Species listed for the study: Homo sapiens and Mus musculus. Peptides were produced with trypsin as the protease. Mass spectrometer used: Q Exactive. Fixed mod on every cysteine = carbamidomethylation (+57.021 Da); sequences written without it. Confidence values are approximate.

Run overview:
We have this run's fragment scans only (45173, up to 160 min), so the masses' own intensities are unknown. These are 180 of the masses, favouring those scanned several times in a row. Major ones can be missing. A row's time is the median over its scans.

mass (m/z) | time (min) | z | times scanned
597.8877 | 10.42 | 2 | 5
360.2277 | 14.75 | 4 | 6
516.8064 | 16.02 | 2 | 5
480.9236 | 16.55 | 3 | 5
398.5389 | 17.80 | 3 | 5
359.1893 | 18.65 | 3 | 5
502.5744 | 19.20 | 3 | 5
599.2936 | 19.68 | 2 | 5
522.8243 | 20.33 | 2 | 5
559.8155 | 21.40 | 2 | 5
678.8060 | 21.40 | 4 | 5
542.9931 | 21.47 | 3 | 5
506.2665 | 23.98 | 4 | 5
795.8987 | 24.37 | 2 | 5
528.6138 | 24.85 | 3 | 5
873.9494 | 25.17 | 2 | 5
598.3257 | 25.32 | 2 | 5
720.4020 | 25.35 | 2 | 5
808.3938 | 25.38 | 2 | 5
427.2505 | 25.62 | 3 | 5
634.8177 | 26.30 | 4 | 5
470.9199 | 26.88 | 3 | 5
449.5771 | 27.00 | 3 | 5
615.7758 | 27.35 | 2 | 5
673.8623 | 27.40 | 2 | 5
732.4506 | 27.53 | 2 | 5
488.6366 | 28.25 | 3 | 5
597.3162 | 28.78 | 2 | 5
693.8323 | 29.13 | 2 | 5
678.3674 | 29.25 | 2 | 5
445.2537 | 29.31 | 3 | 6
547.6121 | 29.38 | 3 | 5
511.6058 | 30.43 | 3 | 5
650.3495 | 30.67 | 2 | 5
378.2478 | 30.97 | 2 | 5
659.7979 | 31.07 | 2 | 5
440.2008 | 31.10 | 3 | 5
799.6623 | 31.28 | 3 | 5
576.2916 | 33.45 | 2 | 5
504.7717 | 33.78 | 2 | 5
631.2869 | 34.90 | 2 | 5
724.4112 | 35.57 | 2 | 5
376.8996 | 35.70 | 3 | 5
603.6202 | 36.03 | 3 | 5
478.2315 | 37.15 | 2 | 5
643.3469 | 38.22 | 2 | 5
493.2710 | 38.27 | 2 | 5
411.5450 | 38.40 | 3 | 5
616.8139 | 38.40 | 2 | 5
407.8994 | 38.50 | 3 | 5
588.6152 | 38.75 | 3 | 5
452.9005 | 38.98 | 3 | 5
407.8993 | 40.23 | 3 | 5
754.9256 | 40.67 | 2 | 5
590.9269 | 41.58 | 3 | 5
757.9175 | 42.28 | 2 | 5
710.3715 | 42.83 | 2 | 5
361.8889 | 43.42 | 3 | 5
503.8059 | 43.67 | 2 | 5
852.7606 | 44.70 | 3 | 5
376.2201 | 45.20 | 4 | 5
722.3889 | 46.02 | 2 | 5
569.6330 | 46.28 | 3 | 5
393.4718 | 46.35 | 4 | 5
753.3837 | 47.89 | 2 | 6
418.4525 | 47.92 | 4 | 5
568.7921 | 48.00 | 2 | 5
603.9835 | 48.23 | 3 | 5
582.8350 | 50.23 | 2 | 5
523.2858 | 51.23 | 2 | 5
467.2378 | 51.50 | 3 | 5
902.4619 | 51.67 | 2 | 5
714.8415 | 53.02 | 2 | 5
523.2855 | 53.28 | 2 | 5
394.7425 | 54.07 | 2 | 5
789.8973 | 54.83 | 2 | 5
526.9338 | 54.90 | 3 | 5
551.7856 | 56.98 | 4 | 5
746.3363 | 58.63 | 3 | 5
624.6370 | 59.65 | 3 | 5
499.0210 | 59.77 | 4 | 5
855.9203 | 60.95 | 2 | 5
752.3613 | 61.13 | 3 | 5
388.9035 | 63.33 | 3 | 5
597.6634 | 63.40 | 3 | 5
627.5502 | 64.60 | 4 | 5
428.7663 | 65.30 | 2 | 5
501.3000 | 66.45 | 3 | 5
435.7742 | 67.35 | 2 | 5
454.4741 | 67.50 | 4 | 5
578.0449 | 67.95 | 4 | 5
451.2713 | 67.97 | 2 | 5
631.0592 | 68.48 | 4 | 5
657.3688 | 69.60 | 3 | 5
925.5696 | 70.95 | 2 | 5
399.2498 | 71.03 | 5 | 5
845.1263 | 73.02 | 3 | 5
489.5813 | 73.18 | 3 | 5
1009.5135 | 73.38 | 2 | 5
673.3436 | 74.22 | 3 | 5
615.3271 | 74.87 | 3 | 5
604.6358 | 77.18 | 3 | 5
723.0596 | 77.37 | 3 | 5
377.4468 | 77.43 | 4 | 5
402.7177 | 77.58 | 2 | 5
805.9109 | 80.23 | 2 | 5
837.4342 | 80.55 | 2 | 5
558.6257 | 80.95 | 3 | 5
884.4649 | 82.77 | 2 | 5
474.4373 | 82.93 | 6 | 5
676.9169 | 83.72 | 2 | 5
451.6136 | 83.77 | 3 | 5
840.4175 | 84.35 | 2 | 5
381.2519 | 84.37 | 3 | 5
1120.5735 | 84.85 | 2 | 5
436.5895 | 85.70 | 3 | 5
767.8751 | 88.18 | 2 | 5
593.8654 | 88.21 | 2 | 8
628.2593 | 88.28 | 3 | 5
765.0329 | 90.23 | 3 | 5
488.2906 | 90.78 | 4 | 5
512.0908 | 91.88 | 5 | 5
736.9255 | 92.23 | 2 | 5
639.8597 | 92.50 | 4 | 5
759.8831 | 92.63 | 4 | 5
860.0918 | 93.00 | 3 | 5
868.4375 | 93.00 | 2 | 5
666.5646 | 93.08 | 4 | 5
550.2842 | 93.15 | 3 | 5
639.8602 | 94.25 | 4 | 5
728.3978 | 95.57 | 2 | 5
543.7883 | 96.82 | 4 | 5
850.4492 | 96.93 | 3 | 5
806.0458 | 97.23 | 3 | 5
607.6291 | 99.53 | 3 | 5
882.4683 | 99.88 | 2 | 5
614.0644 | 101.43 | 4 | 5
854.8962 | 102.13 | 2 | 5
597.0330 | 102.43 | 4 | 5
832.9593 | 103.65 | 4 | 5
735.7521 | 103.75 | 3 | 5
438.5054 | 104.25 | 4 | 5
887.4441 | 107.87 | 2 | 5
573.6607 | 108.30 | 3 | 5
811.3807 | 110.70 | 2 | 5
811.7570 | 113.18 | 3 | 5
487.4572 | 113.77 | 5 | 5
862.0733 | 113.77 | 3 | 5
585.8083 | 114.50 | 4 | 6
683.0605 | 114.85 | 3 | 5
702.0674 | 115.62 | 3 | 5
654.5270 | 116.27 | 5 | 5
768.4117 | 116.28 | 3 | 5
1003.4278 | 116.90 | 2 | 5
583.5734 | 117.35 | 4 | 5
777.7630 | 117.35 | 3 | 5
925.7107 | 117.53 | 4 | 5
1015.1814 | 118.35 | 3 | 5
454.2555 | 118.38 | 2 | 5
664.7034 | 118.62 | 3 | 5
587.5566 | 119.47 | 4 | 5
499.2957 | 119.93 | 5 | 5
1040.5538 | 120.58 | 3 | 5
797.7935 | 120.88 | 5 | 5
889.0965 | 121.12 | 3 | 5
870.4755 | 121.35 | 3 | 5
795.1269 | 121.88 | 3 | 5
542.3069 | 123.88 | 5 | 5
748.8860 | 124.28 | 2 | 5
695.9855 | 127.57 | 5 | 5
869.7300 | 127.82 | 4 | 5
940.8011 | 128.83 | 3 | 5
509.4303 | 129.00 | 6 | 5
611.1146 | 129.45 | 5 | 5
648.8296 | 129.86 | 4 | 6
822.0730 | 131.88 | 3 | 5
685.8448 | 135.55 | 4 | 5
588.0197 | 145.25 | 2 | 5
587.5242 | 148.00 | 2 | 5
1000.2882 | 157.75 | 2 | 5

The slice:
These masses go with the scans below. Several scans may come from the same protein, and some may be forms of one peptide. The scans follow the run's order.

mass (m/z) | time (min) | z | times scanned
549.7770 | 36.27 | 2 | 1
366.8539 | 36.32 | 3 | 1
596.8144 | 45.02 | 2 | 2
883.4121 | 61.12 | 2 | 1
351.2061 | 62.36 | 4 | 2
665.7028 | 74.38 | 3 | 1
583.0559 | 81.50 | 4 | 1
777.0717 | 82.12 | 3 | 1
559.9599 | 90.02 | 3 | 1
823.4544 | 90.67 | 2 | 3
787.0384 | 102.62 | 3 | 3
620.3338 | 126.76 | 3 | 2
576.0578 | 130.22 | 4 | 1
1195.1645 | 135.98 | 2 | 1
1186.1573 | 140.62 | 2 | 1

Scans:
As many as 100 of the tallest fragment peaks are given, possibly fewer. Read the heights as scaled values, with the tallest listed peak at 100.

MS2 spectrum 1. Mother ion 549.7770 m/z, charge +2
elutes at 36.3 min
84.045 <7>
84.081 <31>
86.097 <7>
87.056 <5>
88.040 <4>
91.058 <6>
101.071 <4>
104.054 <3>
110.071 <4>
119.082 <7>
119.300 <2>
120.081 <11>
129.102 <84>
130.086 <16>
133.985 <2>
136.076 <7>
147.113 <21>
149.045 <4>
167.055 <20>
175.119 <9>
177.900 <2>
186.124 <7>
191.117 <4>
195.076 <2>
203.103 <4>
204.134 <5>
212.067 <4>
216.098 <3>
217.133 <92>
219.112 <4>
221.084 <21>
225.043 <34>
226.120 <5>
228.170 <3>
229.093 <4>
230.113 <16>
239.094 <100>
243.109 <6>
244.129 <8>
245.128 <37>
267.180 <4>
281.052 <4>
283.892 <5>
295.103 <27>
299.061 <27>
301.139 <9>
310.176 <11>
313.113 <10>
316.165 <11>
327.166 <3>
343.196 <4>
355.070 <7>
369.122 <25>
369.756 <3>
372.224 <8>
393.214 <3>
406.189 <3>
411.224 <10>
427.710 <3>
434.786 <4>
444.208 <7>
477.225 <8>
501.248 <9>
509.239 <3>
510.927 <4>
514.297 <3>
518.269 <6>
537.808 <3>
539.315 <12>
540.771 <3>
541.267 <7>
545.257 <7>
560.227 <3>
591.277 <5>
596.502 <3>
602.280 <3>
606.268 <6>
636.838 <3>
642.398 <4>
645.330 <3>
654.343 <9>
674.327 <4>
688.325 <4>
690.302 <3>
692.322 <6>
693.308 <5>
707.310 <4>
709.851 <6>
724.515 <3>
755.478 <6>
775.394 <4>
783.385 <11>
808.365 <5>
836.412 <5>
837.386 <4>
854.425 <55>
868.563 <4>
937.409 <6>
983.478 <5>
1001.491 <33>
Possible peptides:
1) PFAEDKTYK - almost certain
Peaks accounted for: 147.113 y1, 310.176 y2, 411.224 y3, 539.315 y4, 654.343 y5, 783.385 y6, 854.425 y7, 427.710 y7^2+, 1001.491 y8, 501.248 y8^2+, 245.128 b2, 316.165 b3, 560.227 b5, 688.325 b6, 129.102 y1-H2O, 130.086 y1-NH3, 393.214 y3-H2O, 836.412 y7-H2O, 837.386 y7-NH3, 983.478 y8-H2O, 217.133 a2, 540.771 parent-H2O^2+, 541.267 parent-NH3^2+, 444.208 internal AEDK, 84.045 E-H2O immonium, 84.081 K-NH3 immonium, 88.040 D immonium, 120.081 F immonium, 136.076 Y immonium

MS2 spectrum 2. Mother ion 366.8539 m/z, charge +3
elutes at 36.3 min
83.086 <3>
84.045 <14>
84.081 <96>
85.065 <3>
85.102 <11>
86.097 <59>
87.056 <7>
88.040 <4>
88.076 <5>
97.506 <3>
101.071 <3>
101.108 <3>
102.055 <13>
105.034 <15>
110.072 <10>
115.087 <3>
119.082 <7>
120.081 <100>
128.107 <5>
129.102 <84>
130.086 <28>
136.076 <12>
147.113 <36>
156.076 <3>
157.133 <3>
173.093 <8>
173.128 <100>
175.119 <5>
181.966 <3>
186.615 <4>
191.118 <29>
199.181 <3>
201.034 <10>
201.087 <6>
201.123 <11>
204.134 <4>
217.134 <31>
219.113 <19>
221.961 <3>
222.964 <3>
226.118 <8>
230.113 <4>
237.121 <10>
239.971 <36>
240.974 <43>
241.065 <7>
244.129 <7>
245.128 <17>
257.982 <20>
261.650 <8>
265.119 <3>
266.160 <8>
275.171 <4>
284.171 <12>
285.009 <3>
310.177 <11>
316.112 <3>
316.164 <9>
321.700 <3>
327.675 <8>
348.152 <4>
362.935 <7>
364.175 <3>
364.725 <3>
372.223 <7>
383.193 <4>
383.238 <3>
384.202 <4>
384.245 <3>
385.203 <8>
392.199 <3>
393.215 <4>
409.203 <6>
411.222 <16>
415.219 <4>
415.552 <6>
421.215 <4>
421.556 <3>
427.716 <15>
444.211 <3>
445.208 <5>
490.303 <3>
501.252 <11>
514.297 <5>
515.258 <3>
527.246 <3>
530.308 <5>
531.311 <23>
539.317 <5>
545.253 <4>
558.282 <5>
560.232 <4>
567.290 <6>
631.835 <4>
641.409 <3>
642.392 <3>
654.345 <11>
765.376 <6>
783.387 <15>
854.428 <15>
Same neutral mass as scan 1, in a different charge state and at about the same time. Shared peaks include scan 1's y2, y3, y4, y5, y6, y7, y7^2+ and y8^2+.
Possible peptides:
1) PFAEDKTYK - almost certain
Peaks accounted for: 147.113 y1, 310.177 y2, 411.222 y3, 539.317 y4, 654.345 y5, 327.675 y5^2+, 783.387 y6, 392.199 y6^2+, 854.428 y7, 427.716 y7^2+, 501.252 y8^2+, 245.128 b2, 316.164 b3, 445.208 b4, 560.232 b5, 129.102 y1-H2O, 130.086 y1-NH3, 393.215 y3-H2O, 261.650 y4-NH3^2+, 765.376 y6-H2O, 383.193 y6-H2O^2+, 217.134 a2, 316.112 internal AED, 348.152 internal FAE, 444.211 internal AEDK, 84.045 E-H2O immonium, 84.081 K-NH3 immonium, 88.040 D immonium, 101.108 K immonium, 102.055 E immonium, 120.081 F immonium, 136.076 Y immonium

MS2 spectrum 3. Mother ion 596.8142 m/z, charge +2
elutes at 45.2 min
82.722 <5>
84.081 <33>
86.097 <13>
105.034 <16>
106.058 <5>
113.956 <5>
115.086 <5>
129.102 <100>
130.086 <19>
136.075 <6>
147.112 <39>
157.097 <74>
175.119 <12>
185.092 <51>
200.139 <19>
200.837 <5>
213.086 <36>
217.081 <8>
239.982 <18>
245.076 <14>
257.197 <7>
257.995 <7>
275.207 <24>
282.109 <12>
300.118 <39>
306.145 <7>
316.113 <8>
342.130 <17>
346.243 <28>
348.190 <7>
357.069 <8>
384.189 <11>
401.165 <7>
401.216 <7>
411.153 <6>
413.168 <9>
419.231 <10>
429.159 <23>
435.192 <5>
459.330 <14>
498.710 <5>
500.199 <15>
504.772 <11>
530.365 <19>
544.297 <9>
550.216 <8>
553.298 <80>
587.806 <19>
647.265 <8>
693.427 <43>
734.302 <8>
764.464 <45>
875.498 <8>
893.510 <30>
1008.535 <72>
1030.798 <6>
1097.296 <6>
Possible peptides:
1) SPDEAYAIAKK - almost certain
Peaks accounted for: 147.112 y1, 275.207 y2, 346.243 y3, 459.330 y4, 530.365 y5, 693.427 y6, 764.464 y7, 893.510 y8, 1008.535 y9, 504.772 y9^2+, 553.298 y10^2+, 185.092 b2, 300.118 b3, 429.159 b4, 500.199 b5, 734.302 b7, 129.102 y1-H2O, 130.086 y1-NH3, 257.197 y2-H2O, 875.498 y8-H2O, 544.297 y10-H2O^2+, 282.109 b3-H2O, 411.153 b4-H2O, 157.097 a2, 401.165 a4, 587.806 parent-H2O^2+, 200.139 internal AK, 213.086 internal PD, 217.081 internal DE-CO, 245.076 internal DE, 306.145 internal AYA, 316.113 internal DEA, 342.130 internal PDE, 348.190 internal YAI, 413.168 internal PDEA, 419.231 internal AYAI, 647.265 internal PDEAYA, 84.081 K-NH3 immonium, 86.097 L/I immonium, 136.075 Y immonium

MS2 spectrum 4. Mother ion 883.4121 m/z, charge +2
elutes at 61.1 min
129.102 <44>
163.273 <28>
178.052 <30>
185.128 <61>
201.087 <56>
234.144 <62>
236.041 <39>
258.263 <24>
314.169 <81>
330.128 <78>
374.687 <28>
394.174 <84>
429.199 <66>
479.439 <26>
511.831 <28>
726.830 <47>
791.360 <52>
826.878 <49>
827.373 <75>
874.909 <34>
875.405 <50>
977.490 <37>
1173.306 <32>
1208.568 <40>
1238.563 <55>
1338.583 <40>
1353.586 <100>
Possible peptides:
1) IAEVDCTAERNICSK - almost certain
Peaks accounted for: 234.144 y2, 394.174 y3, 977.490 y8, 1238.563 y10, 1353.586 y11, 726.830 y12^2+, 791.360 y13^2+, 826.878 y14^2+, 185.128 b2, 314.169 b3, 129.102 y1-H2O, 874.909 parent-NH3^2+, 201.087 internal AE, 827.373 y14^2+ M+1, 875.405 parent-NH3^2+ M+1

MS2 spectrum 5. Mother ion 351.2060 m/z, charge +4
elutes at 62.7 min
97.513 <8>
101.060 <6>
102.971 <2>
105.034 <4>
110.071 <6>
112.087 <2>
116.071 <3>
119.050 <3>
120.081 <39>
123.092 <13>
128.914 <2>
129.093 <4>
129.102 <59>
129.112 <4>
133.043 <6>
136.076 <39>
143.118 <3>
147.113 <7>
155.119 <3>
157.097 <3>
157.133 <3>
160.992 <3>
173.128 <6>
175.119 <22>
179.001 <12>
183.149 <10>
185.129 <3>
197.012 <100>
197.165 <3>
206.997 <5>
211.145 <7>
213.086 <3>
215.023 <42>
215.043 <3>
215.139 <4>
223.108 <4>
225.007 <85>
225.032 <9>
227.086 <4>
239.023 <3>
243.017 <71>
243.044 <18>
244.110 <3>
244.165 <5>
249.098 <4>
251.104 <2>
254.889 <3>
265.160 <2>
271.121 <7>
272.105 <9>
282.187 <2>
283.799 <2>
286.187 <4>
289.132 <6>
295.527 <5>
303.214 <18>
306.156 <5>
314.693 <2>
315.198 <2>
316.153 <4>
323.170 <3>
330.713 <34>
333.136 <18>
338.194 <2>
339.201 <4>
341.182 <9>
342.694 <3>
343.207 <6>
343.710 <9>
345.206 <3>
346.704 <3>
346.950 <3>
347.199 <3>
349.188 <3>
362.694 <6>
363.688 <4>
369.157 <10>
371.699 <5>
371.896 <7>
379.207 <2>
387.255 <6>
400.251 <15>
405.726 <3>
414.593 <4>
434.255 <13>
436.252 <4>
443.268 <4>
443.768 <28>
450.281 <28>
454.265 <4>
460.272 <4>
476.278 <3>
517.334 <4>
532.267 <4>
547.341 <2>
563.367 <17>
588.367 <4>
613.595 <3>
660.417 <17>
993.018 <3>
Possible peptides:
1) CKPDKLPLFKR - almost certain
Peaks accounted for: 175.119 y1, 303.214 y2, 450.281 y3, 563.367 y4, 282.187 y4^2+, 660.417 y5, 330.713 y5^2+, 387.255 y6^2+, 371.896 y9^3+, 414.593 y10^3+, 289.132 b2, 371.699 b6^2+, 286.187 y2-NH3, 271.121 b2-H2O, 272.105 b2-NH3, 369.157 b3-NH3, 362.694 b6-H2O^2+, 133.043 a1, 346.704 parent-H2O^4+, 346.950 parent-NH3^4+, 341.182 internal KPD, 454.265 internal PDKL, 112.087 R-NH3 immonium, 120.081 F immonium, 129.112 R immonium, 347.199 parent-NH3^4+ M+1

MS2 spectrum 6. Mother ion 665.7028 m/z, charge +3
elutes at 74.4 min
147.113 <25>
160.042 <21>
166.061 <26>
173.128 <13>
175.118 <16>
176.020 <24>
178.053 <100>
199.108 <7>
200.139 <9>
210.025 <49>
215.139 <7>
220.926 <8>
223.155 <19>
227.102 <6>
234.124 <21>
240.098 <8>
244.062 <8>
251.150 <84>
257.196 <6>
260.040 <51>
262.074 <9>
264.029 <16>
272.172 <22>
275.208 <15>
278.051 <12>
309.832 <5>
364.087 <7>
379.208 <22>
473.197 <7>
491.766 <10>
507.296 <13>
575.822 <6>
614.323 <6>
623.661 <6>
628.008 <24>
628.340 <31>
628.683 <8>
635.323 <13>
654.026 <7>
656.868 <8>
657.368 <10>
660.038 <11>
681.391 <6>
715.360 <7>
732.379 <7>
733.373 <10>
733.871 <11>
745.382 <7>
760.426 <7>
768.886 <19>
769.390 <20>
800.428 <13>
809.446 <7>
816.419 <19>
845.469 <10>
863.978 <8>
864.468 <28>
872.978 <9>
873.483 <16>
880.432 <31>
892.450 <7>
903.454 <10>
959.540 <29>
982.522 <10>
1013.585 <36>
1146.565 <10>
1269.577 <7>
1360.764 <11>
Possible peptides:
1) LHQQQPLHPEWAALAKK - almost certain
Peaks accounted for: 147.113 y1, 275.208 y2, 1013.585 y9, 507.296 y9^2+, 575.822 y10^2+, 1360.764 y12, 872.978 y15^2+, 628.008 y16^3+, 251.150 b2, 379.208 b3, 635.323 b5, 732.379 b6, 845.469 b7, 982.522 b8, 491.766 b8^2+, 733.373 b12^2+, 768.886 b13^2+, 257.196 y2-H2O, 800.428 y14-NH3^2+, 863.978 y15-H2O^2+, 864.468 y15-NH3^2+, 715.360 b6-NH3, 816.419 b14-H2O^2+, 223.155 a2, 628.340 y16^3+ M+1, 733.871 b12^2+ M+1, 769.390 b13^2+ M+1, 873.483 y15^2+ M+1

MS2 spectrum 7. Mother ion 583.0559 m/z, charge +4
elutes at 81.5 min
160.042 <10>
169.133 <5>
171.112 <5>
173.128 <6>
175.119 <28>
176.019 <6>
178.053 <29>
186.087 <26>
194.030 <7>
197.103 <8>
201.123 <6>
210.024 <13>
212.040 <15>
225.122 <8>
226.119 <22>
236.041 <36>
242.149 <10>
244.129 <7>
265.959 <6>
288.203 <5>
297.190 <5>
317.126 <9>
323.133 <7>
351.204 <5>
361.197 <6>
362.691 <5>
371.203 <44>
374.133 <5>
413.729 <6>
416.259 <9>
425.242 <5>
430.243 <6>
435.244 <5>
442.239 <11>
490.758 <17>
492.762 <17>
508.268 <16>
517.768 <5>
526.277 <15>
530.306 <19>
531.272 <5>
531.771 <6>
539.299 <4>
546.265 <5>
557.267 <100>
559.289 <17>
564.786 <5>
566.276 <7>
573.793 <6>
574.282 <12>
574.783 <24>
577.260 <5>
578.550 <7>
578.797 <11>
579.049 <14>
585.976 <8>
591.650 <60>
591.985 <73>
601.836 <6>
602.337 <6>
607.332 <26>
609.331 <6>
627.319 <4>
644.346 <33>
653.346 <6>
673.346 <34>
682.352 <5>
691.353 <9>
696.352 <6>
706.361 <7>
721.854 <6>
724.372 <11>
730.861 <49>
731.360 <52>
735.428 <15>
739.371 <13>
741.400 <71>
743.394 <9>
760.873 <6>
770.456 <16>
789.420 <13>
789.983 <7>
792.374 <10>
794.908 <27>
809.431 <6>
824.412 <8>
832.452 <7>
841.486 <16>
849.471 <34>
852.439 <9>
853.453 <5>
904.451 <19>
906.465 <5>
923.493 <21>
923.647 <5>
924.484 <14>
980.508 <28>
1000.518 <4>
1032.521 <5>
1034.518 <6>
Possible peptides:
1) GRIDDLRYQIDDKPNNQIR - almost certain
Peaks accounted for: 175.119 y1, 288.203 y2, 416.259 y3, 530.306 y4, 644.346 y5, 741.400 y6, 371.203 y6^2+, 492.762 y8^2+, 591.650 y14^3+, 442.239 b4, 557.267 b5, 413.729 b7^2+, 559.289 b9^2+, 673.346 b11^2+, 730.861 b12^2+, 794.908 b13^2+, 627.319 y5-NH3, 724.372 y6-NH3, 362.691 y6-NH3^2+, 197.103 b2-NH3, 809.431 b7-NH3, 721.854 b12-H2O^2+, 578.550 parent-H2O^4+, 578.797 parent-NH3^4+, 242.149 internal QI, 244.129 internal DK, 579.049 parent-NH3^4+ M+1, 591.985 y14^3+ M+1, 731.360 b12^2+ M+1

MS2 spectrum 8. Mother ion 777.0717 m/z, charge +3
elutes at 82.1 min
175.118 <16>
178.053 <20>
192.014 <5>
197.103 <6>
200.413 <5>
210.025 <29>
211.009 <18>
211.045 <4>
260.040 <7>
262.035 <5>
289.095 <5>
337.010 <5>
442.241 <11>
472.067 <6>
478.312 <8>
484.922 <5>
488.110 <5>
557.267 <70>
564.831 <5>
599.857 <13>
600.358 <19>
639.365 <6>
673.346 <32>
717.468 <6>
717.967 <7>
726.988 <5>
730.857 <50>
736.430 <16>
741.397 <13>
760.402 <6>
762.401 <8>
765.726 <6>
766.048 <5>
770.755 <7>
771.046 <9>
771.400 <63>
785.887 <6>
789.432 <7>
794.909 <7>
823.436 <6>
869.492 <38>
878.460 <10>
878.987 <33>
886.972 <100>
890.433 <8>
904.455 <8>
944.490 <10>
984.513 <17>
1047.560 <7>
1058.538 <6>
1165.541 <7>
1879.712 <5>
The same neutral mass as scan 7, at another charge. Recurring here: scan 7's b4, b5, b11^2+, b12^2+, b13^2+, y1 and y6.
Possible peptides:
1) GRIDDLRYQIDDKPNNQIR - highly likely
Peaks accounted for: 175.118 y1, 741.397 y6, 869.492 y7, 984.513 y8, 886.972 y14^2+, 944.490 y15^2+, 1058.538 y17^2+, 442.241 b4, 557.267 b5, 673.346 b11^2+, 730.857 b12^2+, 794.909 b13^2+, 878.460 y14-NH3^2+, 197.103 b2-NH3, 771.400 parent-NH3^3+

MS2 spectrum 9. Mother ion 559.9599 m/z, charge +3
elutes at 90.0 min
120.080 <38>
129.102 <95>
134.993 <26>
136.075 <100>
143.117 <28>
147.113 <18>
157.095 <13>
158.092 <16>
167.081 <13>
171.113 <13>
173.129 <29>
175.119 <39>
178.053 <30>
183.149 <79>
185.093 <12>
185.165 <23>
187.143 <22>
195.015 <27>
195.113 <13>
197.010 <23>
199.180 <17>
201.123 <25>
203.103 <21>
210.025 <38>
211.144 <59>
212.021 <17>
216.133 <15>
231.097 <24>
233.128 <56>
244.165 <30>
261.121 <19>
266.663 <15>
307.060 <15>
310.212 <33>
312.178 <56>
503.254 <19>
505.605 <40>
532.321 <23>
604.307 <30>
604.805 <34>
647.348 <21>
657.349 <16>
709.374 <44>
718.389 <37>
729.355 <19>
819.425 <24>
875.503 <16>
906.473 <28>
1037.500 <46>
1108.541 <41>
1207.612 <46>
Possible peptides:
1) YPPIVASMTADSKAAR - almost certain
Peaks accounted for: 175.119 y1, 532.321 y5, 266.663 y5^2+, 647.348 y6, 718.389 y7, 819.425 y8, 1037.500 y10, 1108.541 y11, 1207.612 y12, 604.307 y12^2+, 709.374 y14^2+, 505.605 y15^3+, 261.121 b2, 158.092 y1-NH3, 233.128 a2, 310.212 internal PIV, 136.075 Y immonium, 604.805 y12^2+ M+1

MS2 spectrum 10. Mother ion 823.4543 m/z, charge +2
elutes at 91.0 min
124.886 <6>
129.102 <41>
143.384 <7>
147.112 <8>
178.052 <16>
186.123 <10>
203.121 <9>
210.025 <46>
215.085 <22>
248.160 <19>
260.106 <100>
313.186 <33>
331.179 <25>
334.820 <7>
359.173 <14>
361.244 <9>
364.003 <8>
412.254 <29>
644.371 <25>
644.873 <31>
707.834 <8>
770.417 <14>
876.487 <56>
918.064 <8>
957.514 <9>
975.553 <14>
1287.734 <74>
Possible peptides:
1) AGMVPSKVPTSMVLTK - highly likely
Peaks accounted for: 147.112 y1, 248.160 y2, 361.244 y3, 876.487 y8, 975.553 y9, 1287.734 y12, 644.371 y12^2+, 260.106 b3, 359.173 b4, 770.417 b8, 129.102 y1-H2O, 331.179 a4, 313.186 internal PSK, 412.254 internal VPSK, 644.873 y12^2+ M+1

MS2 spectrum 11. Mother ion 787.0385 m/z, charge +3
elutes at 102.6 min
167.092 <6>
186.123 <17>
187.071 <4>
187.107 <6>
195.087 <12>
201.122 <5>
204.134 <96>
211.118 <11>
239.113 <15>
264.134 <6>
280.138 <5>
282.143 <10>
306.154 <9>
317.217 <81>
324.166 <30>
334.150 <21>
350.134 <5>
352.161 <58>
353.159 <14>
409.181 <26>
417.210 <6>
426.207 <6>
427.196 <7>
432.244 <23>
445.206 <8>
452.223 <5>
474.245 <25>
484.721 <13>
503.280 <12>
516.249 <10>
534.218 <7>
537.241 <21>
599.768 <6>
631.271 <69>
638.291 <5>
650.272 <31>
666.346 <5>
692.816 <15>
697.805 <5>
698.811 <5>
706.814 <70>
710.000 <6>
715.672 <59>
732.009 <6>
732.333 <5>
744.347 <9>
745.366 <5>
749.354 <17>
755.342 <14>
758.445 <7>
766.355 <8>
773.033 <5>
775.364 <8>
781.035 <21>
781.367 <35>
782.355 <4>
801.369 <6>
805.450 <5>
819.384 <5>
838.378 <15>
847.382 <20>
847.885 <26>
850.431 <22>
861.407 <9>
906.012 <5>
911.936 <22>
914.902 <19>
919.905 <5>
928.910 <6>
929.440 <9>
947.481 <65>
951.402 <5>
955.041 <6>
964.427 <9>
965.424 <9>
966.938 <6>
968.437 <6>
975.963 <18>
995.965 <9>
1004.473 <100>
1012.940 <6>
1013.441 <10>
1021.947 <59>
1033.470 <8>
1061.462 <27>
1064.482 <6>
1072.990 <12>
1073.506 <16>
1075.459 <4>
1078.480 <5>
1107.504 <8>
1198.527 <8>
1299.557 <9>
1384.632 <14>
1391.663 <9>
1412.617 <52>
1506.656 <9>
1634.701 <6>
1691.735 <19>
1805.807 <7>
Possible peptides:
1) KAHN[+0.9840]IEDDSRMNPEFADQIK - about even
Peaks accounted for: 503.280 y4, 850.431 y7, 947.481 y8, 474.245 y8^2+, 452.223 b4, 1412.617 b12, 706.814 b12^2+, 755.342 b13^2+, 928.910 b16^2+, 417.210 y7-NH3^2+, 1107.504 y19-NH3^2+, 697.805 b12-H2O^2+, 919.905 b16-H2O^2+, 1384.632 a12, 781.035 parent-H2O^3+, 781.367 parent-NH3^3+, 445.206 internal PEFA

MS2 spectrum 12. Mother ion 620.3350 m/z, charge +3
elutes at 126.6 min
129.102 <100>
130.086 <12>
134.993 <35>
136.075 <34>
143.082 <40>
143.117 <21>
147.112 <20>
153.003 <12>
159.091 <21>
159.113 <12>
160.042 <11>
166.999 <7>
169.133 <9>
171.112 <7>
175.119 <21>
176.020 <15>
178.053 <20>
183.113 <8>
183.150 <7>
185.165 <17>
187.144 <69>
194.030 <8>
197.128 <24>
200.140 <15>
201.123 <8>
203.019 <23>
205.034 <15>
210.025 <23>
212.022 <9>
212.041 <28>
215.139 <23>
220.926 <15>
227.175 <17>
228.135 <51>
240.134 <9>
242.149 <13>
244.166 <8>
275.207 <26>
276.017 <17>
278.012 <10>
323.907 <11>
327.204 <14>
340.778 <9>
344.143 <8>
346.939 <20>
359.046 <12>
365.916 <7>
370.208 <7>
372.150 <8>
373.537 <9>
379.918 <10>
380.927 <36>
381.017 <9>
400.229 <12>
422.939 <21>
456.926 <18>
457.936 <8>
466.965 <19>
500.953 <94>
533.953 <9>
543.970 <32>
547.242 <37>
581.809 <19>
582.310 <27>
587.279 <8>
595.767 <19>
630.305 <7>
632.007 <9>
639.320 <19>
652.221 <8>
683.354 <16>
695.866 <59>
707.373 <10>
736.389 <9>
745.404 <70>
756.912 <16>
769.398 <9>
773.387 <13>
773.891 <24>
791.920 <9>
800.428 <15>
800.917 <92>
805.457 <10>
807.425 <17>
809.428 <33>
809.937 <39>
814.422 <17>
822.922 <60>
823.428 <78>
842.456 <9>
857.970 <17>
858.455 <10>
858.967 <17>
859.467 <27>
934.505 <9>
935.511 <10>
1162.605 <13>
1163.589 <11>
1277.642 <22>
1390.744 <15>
Possible peptides:
1) AAVQVLDDIEKCLEKK - almost certain
Peaks accounted for: 147.112 y1, 275.207 y2, 805.457 y6, 934.505 y7, 1162.605 y9, 581.809 y9^2+, 1277.642 y10, 639.320 y10^2+, 1390.744 y11, 695.866 y11^2+, 745.404 y12^2+, 809.428 y13^2+, 858.967 y14^2+, 143.082 b2, 242.149 b3, 370.208 b4, 129.102 y1-H2O, 130.086 y1-NH3, 736.389 y12-H2O^2+, 800.428 y13-H2O^2+, 800.917 y13-NH3^2+, 327.204 internal VQV, 344.143 internal LDD, 582.310 y9^2+ M+1, 809.937 y13^2+ M+1, 859.467 y14^2+ M+1, 935.511 y7 M+1

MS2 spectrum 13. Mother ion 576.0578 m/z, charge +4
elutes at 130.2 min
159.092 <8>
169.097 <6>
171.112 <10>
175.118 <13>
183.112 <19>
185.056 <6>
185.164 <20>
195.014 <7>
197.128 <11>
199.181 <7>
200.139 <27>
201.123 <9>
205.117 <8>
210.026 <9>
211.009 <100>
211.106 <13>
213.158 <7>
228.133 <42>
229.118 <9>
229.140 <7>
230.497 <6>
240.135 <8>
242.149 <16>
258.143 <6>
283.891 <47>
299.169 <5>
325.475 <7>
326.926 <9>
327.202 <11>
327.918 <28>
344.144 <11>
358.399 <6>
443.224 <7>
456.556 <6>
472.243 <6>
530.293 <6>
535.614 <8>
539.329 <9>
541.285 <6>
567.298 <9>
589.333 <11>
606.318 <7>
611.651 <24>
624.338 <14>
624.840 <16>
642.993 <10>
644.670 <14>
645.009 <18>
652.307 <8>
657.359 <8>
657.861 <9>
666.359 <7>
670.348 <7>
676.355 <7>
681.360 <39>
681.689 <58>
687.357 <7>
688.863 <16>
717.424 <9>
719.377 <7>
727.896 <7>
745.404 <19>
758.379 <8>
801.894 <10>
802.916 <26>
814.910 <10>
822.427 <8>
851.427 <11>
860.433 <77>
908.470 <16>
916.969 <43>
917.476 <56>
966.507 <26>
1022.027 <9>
Against scan 12, the neutral mass is about 442.22 Da heavier. The peaks in common include scan 12's b3. Shifted by that mass, divided by the ion's charge: scan 12's y1 to 589.333 (y5 here), y2 to 717.424 (y6 here), y9^2+ to 802.916 (y13^2+ here), y10^2+ to 860.433 (y14^2+ here), y11^2+ to 916.969 (y15^2+ here).
Possible peptides:
1) AAVQVLDDIEKCLEKKQQSV - almost certain
Peaks accounted for: 205.117 y2, 589.333 y5, 717.424 y6, 624.338 y10^2+, 688.863 y11^2+, 745.404 y12^2+, 802.916 y13^2+, 535.614 y13^3+, 860.433 y14^2+, 916.969 y15^2+, 611.651 y15^3+, 966.507 y16^2+, 644.670 y16^3+, 687.357 y17^3+, 242.149 b3, 443.224 y4-H2O, 851.427 y14-H2O^2+, 1022.027 y17-NH3^2+, 908.470 b9-NH3, 719.377 b13-H2O^2+, 299.169 internal AVQ, 327.202 internal VQV, 344.144 internal LDD, 624.840 y10^2+ M+1, 645.009 y16^3+ M+1, 917.476 y15^2+ M+1

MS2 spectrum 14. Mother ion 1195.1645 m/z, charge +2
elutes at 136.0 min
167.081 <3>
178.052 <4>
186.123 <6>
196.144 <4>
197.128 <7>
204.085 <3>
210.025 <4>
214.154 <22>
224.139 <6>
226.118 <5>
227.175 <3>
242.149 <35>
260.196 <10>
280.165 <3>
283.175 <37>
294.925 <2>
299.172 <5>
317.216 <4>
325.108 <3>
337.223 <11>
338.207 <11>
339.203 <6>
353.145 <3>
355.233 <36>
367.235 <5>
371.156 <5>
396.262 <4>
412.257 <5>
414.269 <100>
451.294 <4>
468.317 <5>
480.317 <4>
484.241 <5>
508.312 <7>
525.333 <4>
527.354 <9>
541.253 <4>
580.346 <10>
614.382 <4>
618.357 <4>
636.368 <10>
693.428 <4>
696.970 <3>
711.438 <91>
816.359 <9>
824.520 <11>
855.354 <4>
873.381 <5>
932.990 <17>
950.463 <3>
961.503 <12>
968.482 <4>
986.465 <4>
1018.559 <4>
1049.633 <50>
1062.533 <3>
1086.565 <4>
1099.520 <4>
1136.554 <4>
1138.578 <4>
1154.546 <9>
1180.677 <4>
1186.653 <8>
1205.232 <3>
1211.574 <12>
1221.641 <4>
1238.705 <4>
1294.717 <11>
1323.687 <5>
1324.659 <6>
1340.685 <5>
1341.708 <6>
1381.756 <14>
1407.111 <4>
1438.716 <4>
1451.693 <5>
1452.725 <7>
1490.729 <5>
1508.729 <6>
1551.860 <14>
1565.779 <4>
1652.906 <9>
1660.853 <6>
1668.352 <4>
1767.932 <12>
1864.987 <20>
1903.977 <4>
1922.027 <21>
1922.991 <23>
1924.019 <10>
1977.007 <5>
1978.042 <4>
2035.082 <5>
Possible peptides:
1) QILLGPN[+0.9840]TGLSGGMPGALPSLPGKI - almost certain
Peaks accounted for: 260.196 y2, 317.216 y3, 414.269 y4, 527.354 y5, 614.382 y6, 711.438 y7, 824.520 y8, 1049.633 y11, 1180.677 y12, 1294.717 y14, 1381.756 y15, 1551.860 y17, 1652.906 y18, 1767.932 y19, 1864.987 y20, 932.990 y20^2+, 961.503 y21^2+, 2035.082 y22, 242.149 b2, 355.233 b3, 468.317 b4, 525.333 b5, 1340.685 b14, 1565.779 b17, 396.262 y4-H2O, 693.428 y7-H2O, 1903.977 y21-H2O, 224.139 b2-H2O, 337.223 b3-H2O, 338.207 b3-NH3, 451.294 b4-NH3, 508.312 b5-NH3, 1660.853 b18-H2O, 214.154 a2, 1186.653 parent-NH3^2+, 186.123 internal GK, 226.118 internal PGA, 227.175 internal IL, 283.175 internal PGK, 339.203 internal PGAL, 371.156 internal GPN[+0.9840]T, 484.241 internal PN[+0.9840]TGL, 580.346 internal PSLPGK

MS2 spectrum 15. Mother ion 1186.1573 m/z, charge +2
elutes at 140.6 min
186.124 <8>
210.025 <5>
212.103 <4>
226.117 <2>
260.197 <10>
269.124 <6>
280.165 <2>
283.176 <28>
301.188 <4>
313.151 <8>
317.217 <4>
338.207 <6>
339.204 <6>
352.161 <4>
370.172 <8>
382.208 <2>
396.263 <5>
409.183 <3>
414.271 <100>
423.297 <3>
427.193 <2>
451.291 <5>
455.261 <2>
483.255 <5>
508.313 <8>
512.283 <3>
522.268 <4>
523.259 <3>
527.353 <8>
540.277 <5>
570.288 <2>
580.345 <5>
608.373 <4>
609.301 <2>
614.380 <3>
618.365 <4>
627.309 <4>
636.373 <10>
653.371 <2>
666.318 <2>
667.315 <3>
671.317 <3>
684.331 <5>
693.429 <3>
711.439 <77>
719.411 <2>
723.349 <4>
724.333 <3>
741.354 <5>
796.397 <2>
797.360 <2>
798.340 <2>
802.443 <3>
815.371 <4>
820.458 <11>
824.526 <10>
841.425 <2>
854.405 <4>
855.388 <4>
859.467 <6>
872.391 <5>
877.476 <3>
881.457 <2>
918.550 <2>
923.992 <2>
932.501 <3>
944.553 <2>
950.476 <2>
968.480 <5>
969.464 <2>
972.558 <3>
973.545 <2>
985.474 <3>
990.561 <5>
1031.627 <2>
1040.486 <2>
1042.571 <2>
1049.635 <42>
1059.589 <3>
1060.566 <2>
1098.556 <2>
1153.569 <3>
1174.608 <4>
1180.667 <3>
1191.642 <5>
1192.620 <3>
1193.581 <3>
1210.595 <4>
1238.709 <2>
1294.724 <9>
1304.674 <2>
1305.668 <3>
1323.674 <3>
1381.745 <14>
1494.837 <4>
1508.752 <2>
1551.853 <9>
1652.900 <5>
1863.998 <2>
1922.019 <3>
Compared with scan 14, this peptide measures about 18.01 Da lighter. The peaks in common include that scan's y7, y8, y11, y12, y14, y15, y17 and y18.
Possible peptides:
1) [-17.0265]-QILLGPNTGLSGGMPGALPSLPGKI - almost certain
Peaks accounted for: 260.197 y2, 317.217 y3, 414.271 y4, 527.353 y5, 614.380 y6, 711.439 y7, 824.526 y8, 1049.635 y11, 1180.667 y12, 1294.724 y14, 1381.745 y15, 1494.837 y16, 1551.853 y17, 1652.900 y18, 1863.998 y20, 932.501 y20^2+, 338.207 b3, 451.291 b4, 508.313 b5, 719.411 b7, 820.458 b8, 877.476 b9, 990.561 b10, 1191.642 b13, 396.263 y4-H2O, 693.429 y7-H2O, 1031.627 y11-H2O, 923.992 y20-NH3^2+, 802.443 b8-H2O, 859.467 b9-H2O, 972.558 b10-H2O, 973.545 b10-NH3, 1059.589 b11-H2O, 1060.566 b11-NH3, 1174.608 b13-NH3, 1304.674 b14-H2O, 423.297 a4, 186.124 internal GK, 212.103 internal PN, 226.117 internal PGA, 269.124 internal GPN, 283.176 internal PGK, 313.151 internal PNT, 339.204 internal PGAL, 370.172 internal GPNT, 382.208 internal LGPN, 483.255 internal PNTGL, 570.288 internal PNTGLS, 580.345 internal PSLPGK

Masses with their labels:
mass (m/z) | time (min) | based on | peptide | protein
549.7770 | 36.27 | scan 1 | PFAEDKTYK | MAVS
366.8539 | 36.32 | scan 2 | PFAEDKTYK | MAVS
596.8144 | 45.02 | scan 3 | SPDEAYAIAKK | SUCLA2
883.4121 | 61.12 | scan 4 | IAEVDCTAERNICSK | TXNDC5
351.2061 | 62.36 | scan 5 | CKPDKLPLFKR | MRPS30
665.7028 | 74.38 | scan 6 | LHQQQPLHPEWAALAKK | MMUT
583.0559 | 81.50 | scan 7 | GRIDDLRYQIDDKPNNQIR | MRPS30
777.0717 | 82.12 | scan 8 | GRIDDLRYQIDDKPNNQIR | MRPS30
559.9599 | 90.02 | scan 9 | YPPIVASMTADSKAAR | MRPS30
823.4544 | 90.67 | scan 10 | AGMVPSKVPTSMVLTK | MAVS
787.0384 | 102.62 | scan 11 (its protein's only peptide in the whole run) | KAHN[+0.9840]IEDDSRMNPEFADQIK (uncertain) | ERC2, if the peptide is right (rests on one peptide)
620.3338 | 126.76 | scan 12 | AAVQVLDDIEKCLEKK | MMUT
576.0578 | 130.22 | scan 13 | AAVQVLDDIEKCLEKKQQSV | MMUT
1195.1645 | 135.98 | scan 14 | QILLGPN[+0.9840]TGLSGGMPGALPSLPGKI | TOMM22
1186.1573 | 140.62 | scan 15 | [-17.0265]-QILLGPNTGLSGGMPGALPSLPGKI | TOMM22

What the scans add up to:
- Scans 1, 2 and 10: 2 peptides of Mitochondrial antiviral-signaling protein (MAVS, Q7Z434). These scans cover residues 2-10 and 356-371 of its 540 residues.
- Scans 5, 7, 8 and 9: 3 peptides of Large ribosomal subunit protein mL65 (MRPS30, Q9NP92). These scans cover residues 44-59, 224-242 and 266-276 of its 439 residues.
- Scans 6, 12 and 13: 3 peptides of Methylmalonyl-CoA mutase, mitochondrial (MMUT, P22033). These scans cover residues 33-49 and 731-750 of its 750 residues.